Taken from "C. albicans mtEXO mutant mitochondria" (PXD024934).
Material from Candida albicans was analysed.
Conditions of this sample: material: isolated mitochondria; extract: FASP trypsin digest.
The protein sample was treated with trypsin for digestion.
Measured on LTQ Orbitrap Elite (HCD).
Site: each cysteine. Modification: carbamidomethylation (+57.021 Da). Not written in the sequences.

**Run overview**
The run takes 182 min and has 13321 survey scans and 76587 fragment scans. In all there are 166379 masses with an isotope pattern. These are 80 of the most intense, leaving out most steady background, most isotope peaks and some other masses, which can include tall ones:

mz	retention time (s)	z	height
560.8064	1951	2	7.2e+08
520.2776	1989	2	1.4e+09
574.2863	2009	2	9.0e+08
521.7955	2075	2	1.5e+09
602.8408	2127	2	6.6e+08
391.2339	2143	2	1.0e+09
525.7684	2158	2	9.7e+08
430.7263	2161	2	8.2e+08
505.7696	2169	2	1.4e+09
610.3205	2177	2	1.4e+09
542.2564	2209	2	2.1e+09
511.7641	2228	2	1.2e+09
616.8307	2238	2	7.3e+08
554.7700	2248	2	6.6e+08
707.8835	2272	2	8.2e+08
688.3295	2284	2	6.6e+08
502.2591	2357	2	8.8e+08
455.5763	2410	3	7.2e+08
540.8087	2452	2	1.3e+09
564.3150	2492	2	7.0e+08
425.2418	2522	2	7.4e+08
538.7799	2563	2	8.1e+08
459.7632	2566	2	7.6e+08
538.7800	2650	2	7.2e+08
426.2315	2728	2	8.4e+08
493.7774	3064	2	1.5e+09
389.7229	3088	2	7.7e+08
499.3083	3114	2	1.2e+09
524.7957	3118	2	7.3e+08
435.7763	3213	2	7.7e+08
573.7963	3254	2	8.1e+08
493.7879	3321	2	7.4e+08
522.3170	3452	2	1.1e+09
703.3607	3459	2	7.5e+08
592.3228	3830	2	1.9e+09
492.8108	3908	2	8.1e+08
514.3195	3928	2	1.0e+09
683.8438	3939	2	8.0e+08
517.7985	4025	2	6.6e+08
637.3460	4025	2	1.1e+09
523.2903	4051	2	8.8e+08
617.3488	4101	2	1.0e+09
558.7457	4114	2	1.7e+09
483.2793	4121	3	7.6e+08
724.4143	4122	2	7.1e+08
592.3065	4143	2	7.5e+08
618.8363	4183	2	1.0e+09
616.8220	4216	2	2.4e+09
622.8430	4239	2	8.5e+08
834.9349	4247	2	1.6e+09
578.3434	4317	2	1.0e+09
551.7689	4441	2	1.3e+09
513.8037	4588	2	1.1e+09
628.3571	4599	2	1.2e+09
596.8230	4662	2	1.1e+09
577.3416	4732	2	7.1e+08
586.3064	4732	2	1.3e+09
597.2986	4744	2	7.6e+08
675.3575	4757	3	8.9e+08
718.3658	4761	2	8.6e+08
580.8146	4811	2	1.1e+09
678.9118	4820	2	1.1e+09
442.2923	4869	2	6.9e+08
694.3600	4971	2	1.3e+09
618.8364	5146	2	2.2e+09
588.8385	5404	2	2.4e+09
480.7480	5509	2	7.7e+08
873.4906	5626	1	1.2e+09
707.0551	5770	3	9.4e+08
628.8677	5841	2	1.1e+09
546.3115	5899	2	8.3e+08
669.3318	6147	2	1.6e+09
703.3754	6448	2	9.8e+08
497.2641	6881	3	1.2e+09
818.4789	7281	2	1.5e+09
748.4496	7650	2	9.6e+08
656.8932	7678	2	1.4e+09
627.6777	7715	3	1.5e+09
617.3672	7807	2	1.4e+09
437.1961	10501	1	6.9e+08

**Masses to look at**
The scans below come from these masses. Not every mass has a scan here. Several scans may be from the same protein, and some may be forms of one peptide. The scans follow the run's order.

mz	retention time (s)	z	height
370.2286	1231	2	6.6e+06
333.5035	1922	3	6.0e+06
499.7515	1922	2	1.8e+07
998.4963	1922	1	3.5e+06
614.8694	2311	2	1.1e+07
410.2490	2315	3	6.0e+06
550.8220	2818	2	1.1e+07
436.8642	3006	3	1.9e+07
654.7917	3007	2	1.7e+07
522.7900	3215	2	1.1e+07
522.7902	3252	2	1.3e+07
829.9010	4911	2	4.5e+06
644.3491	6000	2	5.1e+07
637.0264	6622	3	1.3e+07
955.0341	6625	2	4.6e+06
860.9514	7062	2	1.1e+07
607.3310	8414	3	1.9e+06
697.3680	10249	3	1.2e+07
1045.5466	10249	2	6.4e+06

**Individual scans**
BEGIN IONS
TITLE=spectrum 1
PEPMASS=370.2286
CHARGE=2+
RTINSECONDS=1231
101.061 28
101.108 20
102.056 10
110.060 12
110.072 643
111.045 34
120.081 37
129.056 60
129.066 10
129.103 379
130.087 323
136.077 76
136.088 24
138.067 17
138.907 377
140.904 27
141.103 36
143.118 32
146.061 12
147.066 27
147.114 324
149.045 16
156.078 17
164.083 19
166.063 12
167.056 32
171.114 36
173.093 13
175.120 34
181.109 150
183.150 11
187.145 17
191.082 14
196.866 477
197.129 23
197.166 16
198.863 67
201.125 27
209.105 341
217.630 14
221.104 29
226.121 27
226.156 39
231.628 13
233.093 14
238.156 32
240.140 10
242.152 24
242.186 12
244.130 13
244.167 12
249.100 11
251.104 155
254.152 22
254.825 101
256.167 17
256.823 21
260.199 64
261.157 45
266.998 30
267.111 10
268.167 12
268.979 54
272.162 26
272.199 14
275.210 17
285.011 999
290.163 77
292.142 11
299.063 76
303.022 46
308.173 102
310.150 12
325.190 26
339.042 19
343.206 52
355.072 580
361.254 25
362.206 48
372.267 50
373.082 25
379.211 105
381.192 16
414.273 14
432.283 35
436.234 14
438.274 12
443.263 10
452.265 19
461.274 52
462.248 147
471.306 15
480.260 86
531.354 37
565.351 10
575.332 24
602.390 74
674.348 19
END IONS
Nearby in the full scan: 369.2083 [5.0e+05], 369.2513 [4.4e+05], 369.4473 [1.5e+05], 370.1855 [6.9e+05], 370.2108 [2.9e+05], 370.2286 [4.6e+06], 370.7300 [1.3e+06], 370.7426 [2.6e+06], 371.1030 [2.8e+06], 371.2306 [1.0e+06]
First choice: HAVATLK (0.99)
Annotated peaks: 101.108 (K immonium), 110.072 (H immonium), 129.103 (y1-H2O), 130.087 (y1-NH3), 147.114 (y1), 181.109 (a2), 209.105 (b2), 231.628 (b5-H2O 2+), 242.152 (int. AVA), 242.186 (y2-H2O), 254.152 (int. VAT-H2O), 260.199 (y2), 272.162 (int. VAT), 290.163 (b3-H2O), 308.173 (b3), 379.211 (b4), 414.273 (y4-H2O), 432.283 (y4), 452.265 (a5), 462.248 (b5-H2O), 480.260 (b5), 531.354 (y5), 575.332 (b6-H2O), 602.390 (y6)

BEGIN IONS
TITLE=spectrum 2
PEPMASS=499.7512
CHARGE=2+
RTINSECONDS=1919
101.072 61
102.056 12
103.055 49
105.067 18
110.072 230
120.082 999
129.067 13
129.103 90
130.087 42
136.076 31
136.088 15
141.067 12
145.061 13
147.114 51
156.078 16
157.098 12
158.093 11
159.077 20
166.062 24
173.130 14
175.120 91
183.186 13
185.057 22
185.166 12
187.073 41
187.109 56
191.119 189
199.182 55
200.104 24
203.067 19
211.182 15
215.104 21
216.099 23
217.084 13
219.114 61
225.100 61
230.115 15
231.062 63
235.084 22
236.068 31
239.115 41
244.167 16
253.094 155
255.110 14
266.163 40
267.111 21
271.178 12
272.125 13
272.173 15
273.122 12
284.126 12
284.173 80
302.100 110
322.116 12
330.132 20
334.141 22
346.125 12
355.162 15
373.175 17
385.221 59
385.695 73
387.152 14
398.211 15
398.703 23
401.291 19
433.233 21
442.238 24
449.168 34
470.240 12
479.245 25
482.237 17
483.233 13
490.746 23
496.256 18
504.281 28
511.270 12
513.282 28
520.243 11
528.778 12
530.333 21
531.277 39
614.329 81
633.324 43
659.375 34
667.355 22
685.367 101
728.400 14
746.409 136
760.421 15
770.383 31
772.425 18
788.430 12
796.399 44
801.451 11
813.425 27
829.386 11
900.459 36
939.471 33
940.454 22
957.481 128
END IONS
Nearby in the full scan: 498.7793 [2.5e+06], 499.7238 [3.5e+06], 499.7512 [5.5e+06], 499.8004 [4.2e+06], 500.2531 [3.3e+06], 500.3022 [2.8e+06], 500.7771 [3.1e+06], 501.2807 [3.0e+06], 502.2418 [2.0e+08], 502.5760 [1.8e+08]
First choice: DHSEELIR (0.99)
Annotated peaks: 102.056 (E immonium), 110.072 (H immonium), 158.093 (y1-NH3), 175.120 (y1), 225.100 (a2), 253.094 (b2), 271.178 (y2-NH3), 322.116 (b3-H2O), 401.291 (y3), 433.233 (y7-H2O 2+), 442.238 (y7 2+), 490.746 (precursor-H2O 2+), 530.333 (y4), 659.375 (y5), 728.400 (y6-H2O), 746.409 (y6)

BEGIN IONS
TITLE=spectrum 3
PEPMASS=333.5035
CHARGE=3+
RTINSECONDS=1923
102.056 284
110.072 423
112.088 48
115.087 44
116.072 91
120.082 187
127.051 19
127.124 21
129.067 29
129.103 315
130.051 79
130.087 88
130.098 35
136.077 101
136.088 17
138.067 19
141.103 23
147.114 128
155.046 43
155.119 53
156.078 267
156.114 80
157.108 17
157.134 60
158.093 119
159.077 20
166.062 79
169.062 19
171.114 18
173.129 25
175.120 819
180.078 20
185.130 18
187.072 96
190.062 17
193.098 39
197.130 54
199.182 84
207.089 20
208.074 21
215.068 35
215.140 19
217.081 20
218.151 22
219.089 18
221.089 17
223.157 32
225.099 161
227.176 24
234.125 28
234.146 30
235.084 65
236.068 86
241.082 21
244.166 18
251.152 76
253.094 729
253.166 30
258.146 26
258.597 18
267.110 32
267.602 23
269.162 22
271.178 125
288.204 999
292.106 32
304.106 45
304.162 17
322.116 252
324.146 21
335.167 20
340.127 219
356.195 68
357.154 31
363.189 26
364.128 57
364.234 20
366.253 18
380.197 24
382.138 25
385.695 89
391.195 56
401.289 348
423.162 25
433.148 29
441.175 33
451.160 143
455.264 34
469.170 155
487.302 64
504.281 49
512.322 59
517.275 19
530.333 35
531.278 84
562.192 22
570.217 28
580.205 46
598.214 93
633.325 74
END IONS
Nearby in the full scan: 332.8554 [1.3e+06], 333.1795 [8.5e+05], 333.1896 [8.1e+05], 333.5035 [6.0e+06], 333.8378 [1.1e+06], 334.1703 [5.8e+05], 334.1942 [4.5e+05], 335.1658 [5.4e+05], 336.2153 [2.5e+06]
Same neutral mass as scan 2, at another charge and at about the same time. The peaks in common include that scan's b2, y1, y3 and y4.
First choice: DHSEELIR (0.99)
Annotated peaks: 102.056 (E immonium), 110.072 (H immonium), 112.088 (R-NH3 immonium), 127.051 (b2 2+), 157.108 (y1-H2O), 158.093 (y1-NH3), 175.120 (y1), 199.182 (int. LI-CO), 217.081 (int. SE), 225.099 (a2), 227.176 (int. LI), 253.094 (b2), 271.178 (y2-NH3), 288.204 (y2), 322.116 (b3-H2O), 340.127 (b3), 401.289 (y3), 441.175 (a4), 451.160 (b4-H2O), 469.170 (b4), 512.322 (y4-H2O), 530.333 (y4), 570.217 (a5), 580.205 (b5-H2O), 598.214 (b5)

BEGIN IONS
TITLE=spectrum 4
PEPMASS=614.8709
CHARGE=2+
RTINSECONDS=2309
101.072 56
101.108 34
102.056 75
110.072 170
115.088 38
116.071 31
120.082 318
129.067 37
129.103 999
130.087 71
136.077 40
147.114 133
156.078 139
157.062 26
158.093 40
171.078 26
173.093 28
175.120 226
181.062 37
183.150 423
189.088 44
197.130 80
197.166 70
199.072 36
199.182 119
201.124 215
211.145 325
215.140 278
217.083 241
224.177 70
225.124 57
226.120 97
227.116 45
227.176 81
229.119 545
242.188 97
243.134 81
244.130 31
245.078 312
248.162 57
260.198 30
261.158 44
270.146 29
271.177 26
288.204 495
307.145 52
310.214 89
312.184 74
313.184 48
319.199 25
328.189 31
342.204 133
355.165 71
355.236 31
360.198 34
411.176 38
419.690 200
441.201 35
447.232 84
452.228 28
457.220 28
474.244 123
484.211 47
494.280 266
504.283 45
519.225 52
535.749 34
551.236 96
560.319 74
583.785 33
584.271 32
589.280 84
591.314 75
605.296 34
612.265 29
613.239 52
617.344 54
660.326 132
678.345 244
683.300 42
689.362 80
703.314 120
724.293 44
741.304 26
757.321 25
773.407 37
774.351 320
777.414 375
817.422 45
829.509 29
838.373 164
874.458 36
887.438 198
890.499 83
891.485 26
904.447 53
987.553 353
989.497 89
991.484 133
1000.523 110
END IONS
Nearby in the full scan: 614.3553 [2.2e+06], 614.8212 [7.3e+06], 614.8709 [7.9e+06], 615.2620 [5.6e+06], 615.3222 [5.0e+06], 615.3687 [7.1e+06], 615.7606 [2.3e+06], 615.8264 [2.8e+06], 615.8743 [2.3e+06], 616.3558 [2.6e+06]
First choice: KLPIVSSGGAATK (0.99)
Annotated peaks: 101.108 (a1), 129.103 (y1-H2O), 130.087 (y1-NH3), 147.114 (y1), 224.177 (b2-H2O), 242.188 (b2), 244.130 (y6-NH3 2+), 248.162 (y2), 319.199 (y3), 494.280 (y11 2+), 504.283 (y6), 591.314 (y7), 678.345 (y8), 777.414 (y9), 890.499 (y10), 987.553 (y11)
Likely co-fragmented peptide: VEIIANDQGNR, 2+, precursor 614.82. Ions: 175.120 (y1), 229.119 (b2), 342.204 (b3), 474.244 (y4), 703.314 (y6), 774.351 (y7), 887.438 (y8), 1000.523 (y9)

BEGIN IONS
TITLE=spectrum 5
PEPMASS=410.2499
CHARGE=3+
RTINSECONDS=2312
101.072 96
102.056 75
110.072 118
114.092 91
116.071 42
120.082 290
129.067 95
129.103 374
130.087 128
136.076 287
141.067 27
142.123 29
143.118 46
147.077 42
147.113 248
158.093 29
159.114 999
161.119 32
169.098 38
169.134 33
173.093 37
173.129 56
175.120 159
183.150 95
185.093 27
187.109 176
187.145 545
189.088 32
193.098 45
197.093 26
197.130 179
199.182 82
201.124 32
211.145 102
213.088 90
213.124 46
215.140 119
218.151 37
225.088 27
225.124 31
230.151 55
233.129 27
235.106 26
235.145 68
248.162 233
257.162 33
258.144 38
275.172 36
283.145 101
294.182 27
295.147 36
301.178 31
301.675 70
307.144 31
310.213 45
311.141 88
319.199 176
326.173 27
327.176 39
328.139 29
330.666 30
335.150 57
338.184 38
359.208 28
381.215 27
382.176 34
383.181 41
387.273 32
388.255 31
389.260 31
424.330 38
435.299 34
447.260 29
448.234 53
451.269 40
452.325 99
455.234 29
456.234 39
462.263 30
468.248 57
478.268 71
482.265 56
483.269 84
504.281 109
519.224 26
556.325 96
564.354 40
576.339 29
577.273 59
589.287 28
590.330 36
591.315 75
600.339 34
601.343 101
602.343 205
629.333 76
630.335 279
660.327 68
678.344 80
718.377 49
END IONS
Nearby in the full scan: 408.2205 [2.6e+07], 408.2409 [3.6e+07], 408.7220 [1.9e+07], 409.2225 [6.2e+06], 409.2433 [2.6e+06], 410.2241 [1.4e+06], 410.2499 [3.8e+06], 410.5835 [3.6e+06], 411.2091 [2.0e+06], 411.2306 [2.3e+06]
The same neutral mass as scan 4, at another charge and at about the same time. The peaks in common include that scan's y1, y2, y3, y6, y7 and y8.
First choice: KLPIVSSGGAATK (0.99)
Annotated peaks: 116.071 (y2-NH3 2+), 129.103 (y1-H2O), 130.087 (y1-NH3), 147.113 (y1), 161.119 (b3-H2O 2+), 187.109 (y4-NH3 2+), 218.151 (b4-NH3 2+), 230.151 (y2-H2O), 248.162 (y2), 319.199 (y3), 424.330 (a4), 435.299 (b4-NH3), 447.260 (y5), 452.325 (b4), 504.281 (y6), 591.315 (y7), 678.344 (y8)

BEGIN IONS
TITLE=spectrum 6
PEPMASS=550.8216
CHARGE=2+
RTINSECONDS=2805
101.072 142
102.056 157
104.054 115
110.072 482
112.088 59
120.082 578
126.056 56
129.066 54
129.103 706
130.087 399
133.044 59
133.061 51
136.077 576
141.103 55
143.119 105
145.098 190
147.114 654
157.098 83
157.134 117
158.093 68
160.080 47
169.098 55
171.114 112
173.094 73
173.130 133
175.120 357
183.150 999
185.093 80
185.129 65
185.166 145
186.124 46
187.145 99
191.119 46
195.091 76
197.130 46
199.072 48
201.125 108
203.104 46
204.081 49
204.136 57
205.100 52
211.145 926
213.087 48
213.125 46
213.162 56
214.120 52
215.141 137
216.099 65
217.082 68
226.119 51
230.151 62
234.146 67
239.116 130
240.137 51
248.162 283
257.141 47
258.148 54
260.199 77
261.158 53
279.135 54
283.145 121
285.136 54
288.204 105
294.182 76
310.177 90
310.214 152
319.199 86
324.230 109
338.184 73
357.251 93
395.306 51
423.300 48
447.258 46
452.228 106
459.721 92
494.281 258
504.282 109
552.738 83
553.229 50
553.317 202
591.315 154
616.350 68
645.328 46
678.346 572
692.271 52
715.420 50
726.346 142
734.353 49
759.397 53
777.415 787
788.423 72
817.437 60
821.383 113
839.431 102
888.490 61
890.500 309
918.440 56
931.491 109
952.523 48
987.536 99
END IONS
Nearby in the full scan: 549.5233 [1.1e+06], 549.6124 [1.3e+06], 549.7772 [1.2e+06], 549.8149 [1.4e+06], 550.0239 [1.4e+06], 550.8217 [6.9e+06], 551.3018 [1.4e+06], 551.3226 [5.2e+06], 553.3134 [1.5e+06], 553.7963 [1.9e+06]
Relative to scan 4, the neutral mass is about 128.10 Da lighter. The peaks in common include that scan's y2, y3, y6, y7, y8, y9, y10 and y11 2+.
First choice: LPIVSSGGAATK (0.99)
Annotated peaks: 101.072 (int. GA-CO), 129.066 (int. GA), 129.103 (y1-H2O), 130.087 (y1-NH3), 145.098 (int. AT-CO), 147.114 (y1), 173.094 (int. AT), 183.150 (a2), 185.166 (int. IV-CO), 211.145 (b2), 213.162 (int. IV), 230.151 (y2-H2O), 248.162 (y2), 310.214 (int. PIV), 319.199 (y3), 324.230 (b3), 395.306 (a4), 423.300 (b4), 447.258 (y5), 494.281 (y11 2+), 504.282 (y6), 591.315 (y7), 678.346 (y8), 759.397 (y9-H2O), 777.415 (y9), 890.500 (y10)

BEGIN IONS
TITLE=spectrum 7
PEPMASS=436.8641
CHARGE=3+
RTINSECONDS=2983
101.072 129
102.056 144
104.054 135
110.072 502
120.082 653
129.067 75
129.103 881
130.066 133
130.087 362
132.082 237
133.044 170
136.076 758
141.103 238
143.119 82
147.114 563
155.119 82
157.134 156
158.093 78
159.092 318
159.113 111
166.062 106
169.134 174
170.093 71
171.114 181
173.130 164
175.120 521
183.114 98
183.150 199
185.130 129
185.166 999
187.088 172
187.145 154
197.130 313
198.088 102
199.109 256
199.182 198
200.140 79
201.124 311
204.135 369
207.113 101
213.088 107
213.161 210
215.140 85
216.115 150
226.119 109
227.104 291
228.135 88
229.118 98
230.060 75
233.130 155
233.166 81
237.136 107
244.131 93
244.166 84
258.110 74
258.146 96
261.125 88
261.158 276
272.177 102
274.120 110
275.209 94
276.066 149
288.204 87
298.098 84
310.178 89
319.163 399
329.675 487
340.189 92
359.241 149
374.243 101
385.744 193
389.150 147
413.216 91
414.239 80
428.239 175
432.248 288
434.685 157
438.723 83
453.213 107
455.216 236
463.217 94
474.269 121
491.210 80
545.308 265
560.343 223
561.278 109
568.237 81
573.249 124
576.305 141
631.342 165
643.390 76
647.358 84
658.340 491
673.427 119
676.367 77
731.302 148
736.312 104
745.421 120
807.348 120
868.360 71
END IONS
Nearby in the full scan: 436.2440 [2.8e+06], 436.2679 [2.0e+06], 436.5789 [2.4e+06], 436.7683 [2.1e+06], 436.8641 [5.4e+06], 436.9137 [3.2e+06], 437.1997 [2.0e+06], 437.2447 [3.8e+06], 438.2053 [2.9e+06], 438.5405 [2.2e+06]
First choice: CDLLAYCHEK (0.99)
Annotated peaks: 102.056 (E immonium), 110.072 (H immonium), 129.103 (y1-H2O), 130.087 (y1-NH3), 133.044 (a1), 136.076 (Y immonium), 147.114 (y1), 207.113 (y3 2+), 258.146 (y2-H2O), 276.066 (b2), 389.150 (b3), 413.216 (y3), 573.249 (y4), 736.312 (y5), 807.348 (y6)

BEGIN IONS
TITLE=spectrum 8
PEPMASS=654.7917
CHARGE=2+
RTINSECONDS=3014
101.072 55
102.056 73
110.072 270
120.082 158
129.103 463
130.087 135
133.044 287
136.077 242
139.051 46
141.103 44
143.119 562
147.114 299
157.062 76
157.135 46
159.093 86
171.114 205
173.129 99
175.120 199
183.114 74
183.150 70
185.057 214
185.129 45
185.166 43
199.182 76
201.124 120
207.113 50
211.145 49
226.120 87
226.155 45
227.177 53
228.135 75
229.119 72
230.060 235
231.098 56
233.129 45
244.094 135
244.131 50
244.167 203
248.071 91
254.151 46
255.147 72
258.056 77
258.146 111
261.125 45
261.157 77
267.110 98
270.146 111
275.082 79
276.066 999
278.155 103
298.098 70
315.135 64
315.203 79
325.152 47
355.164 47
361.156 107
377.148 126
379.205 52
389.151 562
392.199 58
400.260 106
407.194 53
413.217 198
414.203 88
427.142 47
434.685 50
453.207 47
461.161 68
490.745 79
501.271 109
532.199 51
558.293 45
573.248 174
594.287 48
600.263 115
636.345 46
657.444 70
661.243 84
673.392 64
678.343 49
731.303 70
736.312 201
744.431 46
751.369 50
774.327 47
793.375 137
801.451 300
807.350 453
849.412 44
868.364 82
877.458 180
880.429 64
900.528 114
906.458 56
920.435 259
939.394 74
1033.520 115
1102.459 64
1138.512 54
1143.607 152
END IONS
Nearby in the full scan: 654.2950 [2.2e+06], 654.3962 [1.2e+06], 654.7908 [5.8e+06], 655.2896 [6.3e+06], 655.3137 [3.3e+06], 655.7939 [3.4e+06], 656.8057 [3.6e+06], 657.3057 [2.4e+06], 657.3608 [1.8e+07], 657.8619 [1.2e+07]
The same neutral mass as scan 7, in a different charge state. Recurring here: that scan's b2, b3, y1, y3, y4, y5 and y6.
First choice: CDLLAYCHEK (0.99)
Annotated peaks: 102.056 (E immonium), 110.072 (H immonium), 129.103 (y1-H2O), 130.087 (y1-NH3), 133.044 (a1), 136.077 (Y immonium), 147.114 (y1), 248.071 (a2), 258.056 (b2-H2O), 258.146 (y2-H2O), 276.066 (b2), 361.156 (a3), 389.151 (b3), 413.217 (y3), 427.142 (int. CHE), 461.161 (int. YCH), 532.199 (int. AYCH), 573.248 (y4), 736.312 (y5), 807.350 (y6), 920.435 (y7), 1033.520 (y8)

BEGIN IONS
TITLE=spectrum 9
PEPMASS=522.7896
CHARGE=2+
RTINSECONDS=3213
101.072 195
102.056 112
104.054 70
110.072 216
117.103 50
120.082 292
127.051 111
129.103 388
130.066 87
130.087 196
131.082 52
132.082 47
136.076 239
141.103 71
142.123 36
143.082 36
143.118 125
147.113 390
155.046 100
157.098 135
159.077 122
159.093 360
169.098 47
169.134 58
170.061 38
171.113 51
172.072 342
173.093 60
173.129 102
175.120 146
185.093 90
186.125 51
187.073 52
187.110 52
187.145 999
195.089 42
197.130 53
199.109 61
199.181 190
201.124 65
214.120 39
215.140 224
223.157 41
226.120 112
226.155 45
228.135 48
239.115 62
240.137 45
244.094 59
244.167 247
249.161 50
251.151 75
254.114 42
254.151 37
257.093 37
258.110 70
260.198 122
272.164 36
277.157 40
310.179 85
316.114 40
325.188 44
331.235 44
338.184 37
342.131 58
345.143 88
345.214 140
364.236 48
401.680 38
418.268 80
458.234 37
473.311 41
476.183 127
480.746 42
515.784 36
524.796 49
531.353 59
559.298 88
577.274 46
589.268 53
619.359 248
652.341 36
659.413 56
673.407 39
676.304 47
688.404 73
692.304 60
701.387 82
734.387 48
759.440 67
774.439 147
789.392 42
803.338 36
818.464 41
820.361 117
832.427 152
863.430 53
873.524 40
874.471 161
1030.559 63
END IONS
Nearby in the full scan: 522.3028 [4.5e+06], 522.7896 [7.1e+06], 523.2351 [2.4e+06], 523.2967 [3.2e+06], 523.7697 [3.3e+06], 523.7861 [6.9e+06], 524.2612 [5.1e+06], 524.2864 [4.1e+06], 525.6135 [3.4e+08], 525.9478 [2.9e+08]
First choice: GNVDQLSALK (0.99)
Annotated peaks: 101.072 (Q immonium), 129.103 (y1-H2O), 130.087 (y1-NH3), 147.113 (y1), 155.046 (b2-NH3), 172.072 (b2), 254.114 (b3-NH3), 260.198 (y2), 331.235 (y3), 418.268 (y4), 531.353 (y5), 659.413 (y6), 774.439 (y7)

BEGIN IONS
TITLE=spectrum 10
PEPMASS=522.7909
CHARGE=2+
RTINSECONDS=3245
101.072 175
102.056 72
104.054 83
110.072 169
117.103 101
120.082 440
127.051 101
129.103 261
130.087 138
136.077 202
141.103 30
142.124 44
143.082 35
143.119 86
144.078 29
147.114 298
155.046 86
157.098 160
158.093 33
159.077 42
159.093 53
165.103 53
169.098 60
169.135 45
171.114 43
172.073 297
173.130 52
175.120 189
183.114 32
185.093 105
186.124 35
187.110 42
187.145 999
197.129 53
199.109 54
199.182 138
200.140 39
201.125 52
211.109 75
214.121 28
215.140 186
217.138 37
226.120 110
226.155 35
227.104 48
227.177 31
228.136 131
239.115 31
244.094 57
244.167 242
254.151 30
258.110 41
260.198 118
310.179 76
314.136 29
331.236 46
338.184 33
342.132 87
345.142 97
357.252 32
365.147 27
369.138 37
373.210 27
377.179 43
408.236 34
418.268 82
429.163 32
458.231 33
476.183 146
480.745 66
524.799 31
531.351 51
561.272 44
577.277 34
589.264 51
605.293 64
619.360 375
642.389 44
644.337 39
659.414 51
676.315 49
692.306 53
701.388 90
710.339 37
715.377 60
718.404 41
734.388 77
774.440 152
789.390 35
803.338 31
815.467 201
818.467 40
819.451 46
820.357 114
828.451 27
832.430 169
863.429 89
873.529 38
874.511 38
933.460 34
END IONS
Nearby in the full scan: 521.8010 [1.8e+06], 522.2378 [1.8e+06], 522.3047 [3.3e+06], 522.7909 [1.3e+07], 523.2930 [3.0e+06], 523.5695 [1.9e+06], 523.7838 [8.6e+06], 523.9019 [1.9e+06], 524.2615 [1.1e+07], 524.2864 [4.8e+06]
The same precursor as scan 9. The peaks in common include that scan's b2, y1, y2, y3, y4, y5, y6 and y7.
First choice: GNVDQLSALK (0.99)
Annotated peaks: 101.072 (Q immonium), 129.103 (y1-H2O), 130.087 (y1-NH3), 144.078 (a2), 147.114 (y1), 155.046 (b2-NH3), 172.073 (b2), 260.198 (y2), 331.236 (y3), 369.138 (b4-NH3), 418.268 (y4), 531.351 (y5), 642.389 (y6-NH3), 659.414 (y6), 774.440 (y7)

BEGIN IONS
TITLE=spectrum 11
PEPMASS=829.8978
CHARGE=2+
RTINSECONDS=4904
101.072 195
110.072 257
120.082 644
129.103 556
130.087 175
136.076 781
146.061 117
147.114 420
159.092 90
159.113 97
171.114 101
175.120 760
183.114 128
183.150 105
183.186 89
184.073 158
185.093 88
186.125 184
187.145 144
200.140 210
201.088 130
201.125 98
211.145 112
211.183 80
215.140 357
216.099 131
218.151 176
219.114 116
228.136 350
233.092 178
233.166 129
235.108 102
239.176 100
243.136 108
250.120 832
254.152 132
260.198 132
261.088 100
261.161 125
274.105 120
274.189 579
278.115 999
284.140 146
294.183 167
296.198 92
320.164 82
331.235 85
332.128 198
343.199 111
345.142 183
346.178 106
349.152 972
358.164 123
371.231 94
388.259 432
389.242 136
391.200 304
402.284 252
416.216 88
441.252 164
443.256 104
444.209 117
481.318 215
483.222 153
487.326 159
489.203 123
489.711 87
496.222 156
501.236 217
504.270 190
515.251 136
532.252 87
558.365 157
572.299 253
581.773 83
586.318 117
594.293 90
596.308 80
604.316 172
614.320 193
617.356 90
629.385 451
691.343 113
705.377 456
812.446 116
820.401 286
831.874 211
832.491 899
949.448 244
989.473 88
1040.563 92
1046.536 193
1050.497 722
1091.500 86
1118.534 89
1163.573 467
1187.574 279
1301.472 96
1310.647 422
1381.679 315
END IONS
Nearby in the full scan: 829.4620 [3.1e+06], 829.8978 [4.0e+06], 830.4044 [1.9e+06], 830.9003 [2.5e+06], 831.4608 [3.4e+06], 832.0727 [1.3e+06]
First choice: NYAFLTEDGMDKVR (0.99)
Annotated peaks: 120.082 (F immonium), 136.076 (Y immonium), 175.120 (y1), 187.145 (int. LT-CO), 215.140 (int. LT), 219.114 (int. AF), 233.166 (int. FL-CO), 235.108 (int. YA), 250.120 (a2), 261.088 (b2-NH3), 261.161 (int. FL), 274.189 (y2), 278.115 (b2), 332.128 (b3-NH3), 343.199 (int. DKV), 349.152 (b3), 402.284 (y3), 496.222 (b4), 691.343 (y12 2+), 705.377 (y6), 820.401 (y7), 949.448 (y8), 1050.497 (y9), 1163.573 (y10), 1310.647 (y11), 1381.679 (y12)

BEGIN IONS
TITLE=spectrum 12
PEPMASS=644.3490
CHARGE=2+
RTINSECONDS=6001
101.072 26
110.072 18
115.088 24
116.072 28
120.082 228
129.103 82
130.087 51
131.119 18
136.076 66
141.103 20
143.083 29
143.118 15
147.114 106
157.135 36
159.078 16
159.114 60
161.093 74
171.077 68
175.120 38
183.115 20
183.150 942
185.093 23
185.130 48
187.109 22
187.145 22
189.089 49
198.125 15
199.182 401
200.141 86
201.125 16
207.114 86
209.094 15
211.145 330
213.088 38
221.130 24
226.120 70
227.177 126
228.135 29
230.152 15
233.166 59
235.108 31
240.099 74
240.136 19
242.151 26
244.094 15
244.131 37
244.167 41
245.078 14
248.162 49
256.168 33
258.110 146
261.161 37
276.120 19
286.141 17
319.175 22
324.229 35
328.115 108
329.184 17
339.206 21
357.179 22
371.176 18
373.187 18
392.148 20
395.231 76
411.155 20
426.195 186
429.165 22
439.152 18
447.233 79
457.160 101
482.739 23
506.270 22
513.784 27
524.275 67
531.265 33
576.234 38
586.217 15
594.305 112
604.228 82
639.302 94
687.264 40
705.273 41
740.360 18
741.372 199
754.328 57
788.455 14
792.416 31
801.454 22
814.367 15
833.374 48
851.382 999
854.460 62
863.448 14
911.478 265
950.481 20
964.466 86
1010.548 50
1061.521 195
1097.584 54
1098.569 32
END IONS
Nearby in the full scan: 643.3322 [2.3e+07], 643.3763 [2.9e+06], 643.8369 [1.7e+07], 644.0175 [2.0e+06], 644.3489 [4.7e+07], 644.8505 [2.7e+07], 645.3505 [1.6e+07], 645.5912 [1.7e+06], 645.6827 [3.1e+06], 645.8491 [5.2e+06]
First choice: LLPLPDDEFTK (0.99)
Annotated peaks: 120.082 (F immonium), 129.103 (y1-H2O), 130.087 (y1-NH3), 147.114 (y1), 199.182 (a2), 227.177 (b2), 230.152 (y2-H2O), 248.162 (y2), 324.229 (b3), 328.115 (int. PDD), 392.148 (int. DEF), 395.231 (y3), 426.195 (y7 2+), 457.160 (int. PDDE), 482.739 (y8 2+), 524.275 (y4), 531.265 (y9 2+), 604.228 (int. PDDEF), 639.302 (y5), 705.273 (int. PDDEFT), 754.328 (y6), 833.374 (y7-H2O), 851.382 (y7), 964.466 (y8), 1061.521 (y9)
Likely co-fragmented peptide: TSSVGLFFGAGSR, 2+, precursor 643.33. Ions: 175.120 (y1), 189.089 (b2), 276.120 (b3), 319.175 (y3), 447.233 (y5), 594.305 (y6), 741.372 (y7), 854.460 (y8), 911.478 (y9), 1010.548 (y10), 1097.584 (y11)

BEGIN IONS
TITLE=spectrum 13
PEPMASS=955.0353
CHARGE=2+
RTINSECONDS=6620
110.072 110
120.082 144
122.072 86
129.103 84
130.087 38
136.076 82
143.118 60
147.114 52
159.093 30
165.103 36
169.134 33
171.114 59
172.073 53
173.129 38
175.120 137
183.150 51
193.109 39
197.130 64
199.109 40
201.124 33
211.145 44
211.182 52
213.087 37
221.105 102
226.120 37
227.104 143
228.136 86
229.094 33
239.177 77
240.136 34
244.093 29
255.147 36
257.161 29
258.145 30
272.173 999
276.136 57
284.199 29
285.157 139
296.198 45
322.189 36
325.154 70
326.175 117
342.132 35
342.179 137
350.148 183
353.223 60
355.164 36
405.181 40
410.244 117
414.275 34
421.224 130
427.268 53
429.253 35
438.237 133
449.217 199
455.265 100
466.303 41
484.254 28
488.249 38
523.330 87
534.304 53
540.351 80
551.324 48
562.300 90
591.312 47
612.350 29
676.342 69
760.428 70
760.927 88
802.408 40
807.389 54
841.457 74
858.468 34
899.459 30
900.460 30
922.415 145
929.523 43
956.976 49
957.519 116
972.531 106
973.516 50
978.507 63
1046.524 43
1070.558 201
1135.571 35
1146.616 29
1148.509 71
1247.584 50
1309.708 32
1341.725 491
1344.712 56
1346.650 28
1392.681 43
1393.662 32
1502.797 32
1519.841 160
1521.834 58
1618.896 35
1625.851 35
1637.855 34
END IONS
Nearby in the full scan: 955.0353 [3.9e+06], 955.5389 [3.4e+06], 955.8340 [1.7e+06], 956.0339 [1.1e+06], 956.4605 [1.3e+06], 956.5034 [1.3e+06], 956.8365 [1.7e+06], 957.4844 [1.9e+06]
First choice: GIINGIPVVFSAEKPDPR (0.99)
Annotated peaks: 120.082 (F immonium), 143.118 (a2), 171.114 (b2), 175.120 (y1), 255.147 (y2-NH3), 272.173 (y2), 284.199 (b3), 285.157 (int. ING), 296.198 (int. PVV), 427.268 (a5), 438.237 (b5-NH3), 455.265 (b5), 484.254 (y4), 551.324 (b6-NH3), 612.350 (y5), 899.459 (y8), 900.460 (y8 13C), 1046.524 (y9), 1341.725 (y12)
Likely co-fragmented peptide: FQELGEAYGILSNPESR, 2+, precursor 955.48. Ions: 276.136 (b2), 405.181 (b3), 488.249 (y4), 802.408 (y7), 1392.681 (y13)

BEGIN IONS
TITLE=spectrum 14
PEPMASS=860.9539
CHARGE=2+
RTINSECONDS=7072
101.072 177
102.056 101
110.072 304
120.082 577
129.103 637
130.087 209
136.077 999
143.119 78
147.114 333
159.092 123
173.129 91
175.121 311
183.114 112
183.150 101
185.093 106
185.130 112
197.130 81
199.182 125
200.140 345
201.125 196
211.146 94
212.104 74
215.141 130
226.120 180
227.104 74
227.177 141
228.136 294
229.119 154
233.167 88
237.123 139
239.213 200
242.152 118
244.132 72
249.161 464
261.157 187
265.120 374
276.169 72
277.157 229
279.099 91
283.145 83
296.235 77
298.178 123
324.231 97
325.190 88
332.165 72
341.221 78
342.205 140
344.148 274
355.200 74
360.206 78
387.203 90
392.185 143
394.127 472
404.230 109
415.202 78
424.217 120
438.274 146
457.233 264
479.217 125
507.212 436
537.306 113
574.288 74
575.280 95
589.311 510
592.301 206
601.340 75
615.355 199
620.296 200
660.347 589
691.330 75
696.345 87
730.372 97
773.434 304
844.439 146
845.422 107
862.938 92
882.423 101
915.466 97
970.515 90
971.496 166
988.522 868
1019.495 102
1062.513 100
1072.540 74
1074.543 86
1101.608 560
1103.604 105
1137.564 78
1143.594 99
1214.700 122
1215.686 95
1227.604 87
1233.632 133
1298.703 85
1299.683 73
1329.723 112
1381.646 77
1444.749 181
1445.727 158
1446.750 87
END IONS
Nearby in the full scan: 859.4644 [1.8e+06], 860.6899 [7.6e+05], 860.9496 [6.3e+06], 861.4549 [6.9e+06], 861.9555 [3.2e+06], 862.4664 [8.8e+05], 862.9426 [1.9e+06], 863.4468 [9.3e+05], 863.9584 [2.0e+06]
First choice: IYDDLLQSLAGQQTR (0.99)
Annotated peaks: 101.072 (Q immonium), 136.077 (Y immonium), 175.121 (y1), 242.152 (int. LAG), 249.161 (a2), 276.169 (y2), 277.157 (b2), 342.205 (int. DLL), 344.148 (int. DDL), 387.203 (y3-NH3), 392.185 (b3), 394.127 (int. YDD), 404.230 (y3), 457.233 (int. DDLL), 479.217 (a4), 507.212 (b4), 589.311 (y5), 592.301 (a5), 620.296 (b5), 660.347 (y6), 773.434 (y7), 970.515 (y9-H2O), 971.496 (y9-NH3), 988.522 (y9), 1101.608 (y10), 1214.700 (y11), 1329.723 (y12), 1444.749 (y13), 1445.727 (b13)

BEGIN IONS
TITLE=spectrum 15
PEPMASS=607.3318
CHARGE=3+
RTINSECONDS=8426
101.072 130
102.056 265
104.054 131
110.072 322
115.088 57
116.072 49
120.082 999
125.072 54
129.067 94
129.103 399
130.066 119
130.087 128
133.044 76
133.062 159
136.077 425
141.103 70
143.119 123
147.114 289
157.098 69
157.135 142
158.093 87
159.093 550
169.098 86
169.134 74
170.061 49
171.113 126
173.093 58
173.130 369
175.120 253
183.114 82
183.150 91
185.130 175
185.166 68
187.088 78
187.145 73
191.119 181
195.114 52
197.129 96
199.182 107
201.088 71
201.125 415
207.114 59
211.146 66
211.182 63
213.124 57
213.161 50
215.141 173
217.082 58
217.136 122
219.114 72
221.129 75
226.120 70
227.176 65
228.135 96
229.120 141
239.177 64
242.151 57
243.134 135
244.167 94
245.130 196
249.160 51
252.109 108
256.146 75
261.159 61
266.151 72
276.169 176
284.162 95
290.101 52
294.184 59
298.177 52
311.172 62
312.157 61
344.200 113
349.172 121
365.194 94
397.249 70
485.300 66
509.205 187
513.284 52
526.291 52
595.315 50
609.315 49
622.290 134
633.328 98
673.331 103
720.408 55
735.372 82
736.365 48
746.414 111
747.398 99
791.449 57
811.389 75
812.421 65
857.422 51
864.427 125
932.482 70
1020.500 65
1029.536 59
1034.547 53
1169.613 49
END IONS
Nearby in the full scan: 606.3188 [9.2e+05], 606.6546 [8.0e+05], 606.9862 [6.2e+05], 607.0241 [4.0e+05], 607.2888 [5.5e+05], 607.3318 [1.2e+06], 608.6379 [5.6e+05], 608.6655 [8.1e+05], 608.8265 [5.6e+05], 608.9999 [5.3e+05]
First choice: NHLLEIAPWIEIDTR (0.99)
Annotated peaks: 102.056 (E immonium), 110.072 (H immonium), 158.093 (y1-NH3), 159.093 (W immonium), 175.120 (y1), 252.109 (b2), 276.169 (y2), 365.194 (b3), 633.328 (y5), 720.408 (b6), 746.414 (y6), 791.449 (b7), 932.482 (y7), 1029.536 (y8)

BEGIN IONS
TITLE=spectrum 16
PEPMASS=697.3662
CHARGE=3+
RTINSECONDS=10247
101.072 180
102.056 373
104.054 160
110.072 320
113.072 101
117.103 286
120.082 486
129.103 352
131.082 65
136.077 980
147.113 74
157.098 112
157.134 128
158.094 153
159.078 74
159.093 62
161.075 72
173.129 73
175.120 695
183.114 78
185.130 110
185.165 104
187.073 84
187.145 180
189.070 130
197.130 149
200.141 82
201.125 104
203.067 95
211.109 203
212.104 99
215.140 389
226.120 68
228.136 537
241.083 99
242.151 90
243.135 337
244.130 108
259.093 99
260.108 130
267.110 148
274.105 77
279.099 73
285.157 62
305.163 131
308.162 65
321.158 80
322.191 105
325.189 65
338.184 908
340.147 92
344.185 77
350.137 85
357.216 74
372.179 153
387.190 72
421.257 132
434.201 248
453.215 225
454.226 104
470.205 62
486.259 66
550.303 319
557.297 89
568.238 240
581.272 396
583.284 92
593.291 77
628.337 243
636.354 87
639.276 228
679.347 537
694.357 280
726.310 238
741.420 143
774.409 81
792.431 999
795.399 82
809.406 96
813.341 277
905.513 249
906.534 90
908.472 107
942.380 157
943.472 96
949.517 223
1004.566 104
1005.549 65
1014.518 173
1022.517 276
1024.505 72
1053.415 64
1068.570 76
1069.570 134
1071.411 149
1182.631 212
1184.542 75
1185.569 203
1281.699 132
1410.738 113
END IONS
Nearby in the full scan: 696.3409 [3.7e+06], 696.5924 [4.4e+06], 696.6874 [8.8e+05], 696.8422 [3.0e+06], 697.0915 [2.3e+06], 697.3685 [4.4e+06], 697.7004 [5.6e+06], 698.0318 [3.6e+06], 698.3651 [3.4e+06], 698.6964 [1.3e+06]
First choice: VQIAMHEVNYILEEVFR (0.99)
Annotated peaks: 101.072 (Q immonium), 102.056 (E immonium), 104.054 (M immonium), 110.072 (H immonium), 120.082 (F immonium), 136.077 (Y immonium), 157.134 (int. IA-CO), 158.094 (y1-NH3), 175.120 (y1), 185.130 (int. IA), 200.141 (a2), 211.109 (b2-NH3), 215.140 (int. LE-CO), 228.136 (b2), 241.083 (int. EE-H2O), 242.151 (int. QI), 243.135 (int. LE), 259.093 (int. EE), 267.110 (int. HE), 305.163 (y2-NH3), 322.191 (y2), 340.147 (int. AMH), 372.179 (int. LEE), 421.257 (y3), 550.303 (y4), 593.291 (b10 2+), 679.347 (y5), 774.409 (y12 2+), 792.431 (y6), 809.406 (b7), 905.513 (y7), 908.472 (b8), 1022.517 (b9), 1068.570 (y8), 1182.631 (y9), 1185.569 (b10), 1281.699 (y10), 1410.738 (y11)

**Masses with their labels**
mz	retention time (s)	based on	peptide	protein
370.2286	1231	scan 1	HAVATLK	HMA1
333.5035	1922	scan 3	DHSEELIR	HMA1
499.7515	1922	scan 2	DHSEELIR	HMA1
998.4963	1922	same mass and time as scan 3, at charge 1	DHSEELIR	HMA1
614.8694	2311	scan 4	KLPIVSSGGAATK	HMA1
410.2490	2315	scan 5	KLPIVSSGGAATK	HMA1
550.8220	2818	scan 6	LPIVSSGGAATK	HMA1
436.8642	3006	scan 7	CDLLAYCHEK	HMA1
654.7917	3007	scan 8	CDLLAYCHEK	HMA1
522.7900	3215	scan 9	GNVDQLSALK	HMA1
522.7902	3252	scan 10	GNVDQLSALK	HMA1
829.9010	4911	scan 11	NYAFLTEDGMDKVR	HMA1
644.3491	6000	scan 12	LLPLPDDEFTK	HMA1
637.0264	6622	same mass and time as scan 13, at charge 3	GIINGIPVVFSAEKPDPR	HMA1
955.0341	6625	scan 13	GIINGIPVVFSAEKPDPR	HMA1
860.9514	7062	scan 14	IYDDLLQSLAGQQTR	HMA1
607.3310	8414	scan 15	NHLLEIAPWIEIDTR	HMA1
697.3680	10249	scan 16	VQIAMHEVNYILEEVFR	HMA1
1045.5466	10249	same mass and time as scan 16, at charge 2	VQIAMHEVNYILEEVFR	HMA1

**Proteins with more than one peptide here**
- Scans 1, 2, 3, 4, 5, 6, 7, 8, 9, 10, 11, 12, 13, 14, 15 and 16: 12 peptides of tRNA threonylcarbamoyladenosine dehydratase (HMA1, A0A1D8PG18). These scans cover residues 45-52, 58-71, 115-121, 133-147, 181-203, 234-251, 255-275, 320-334 and 342-358 of its 434 residues.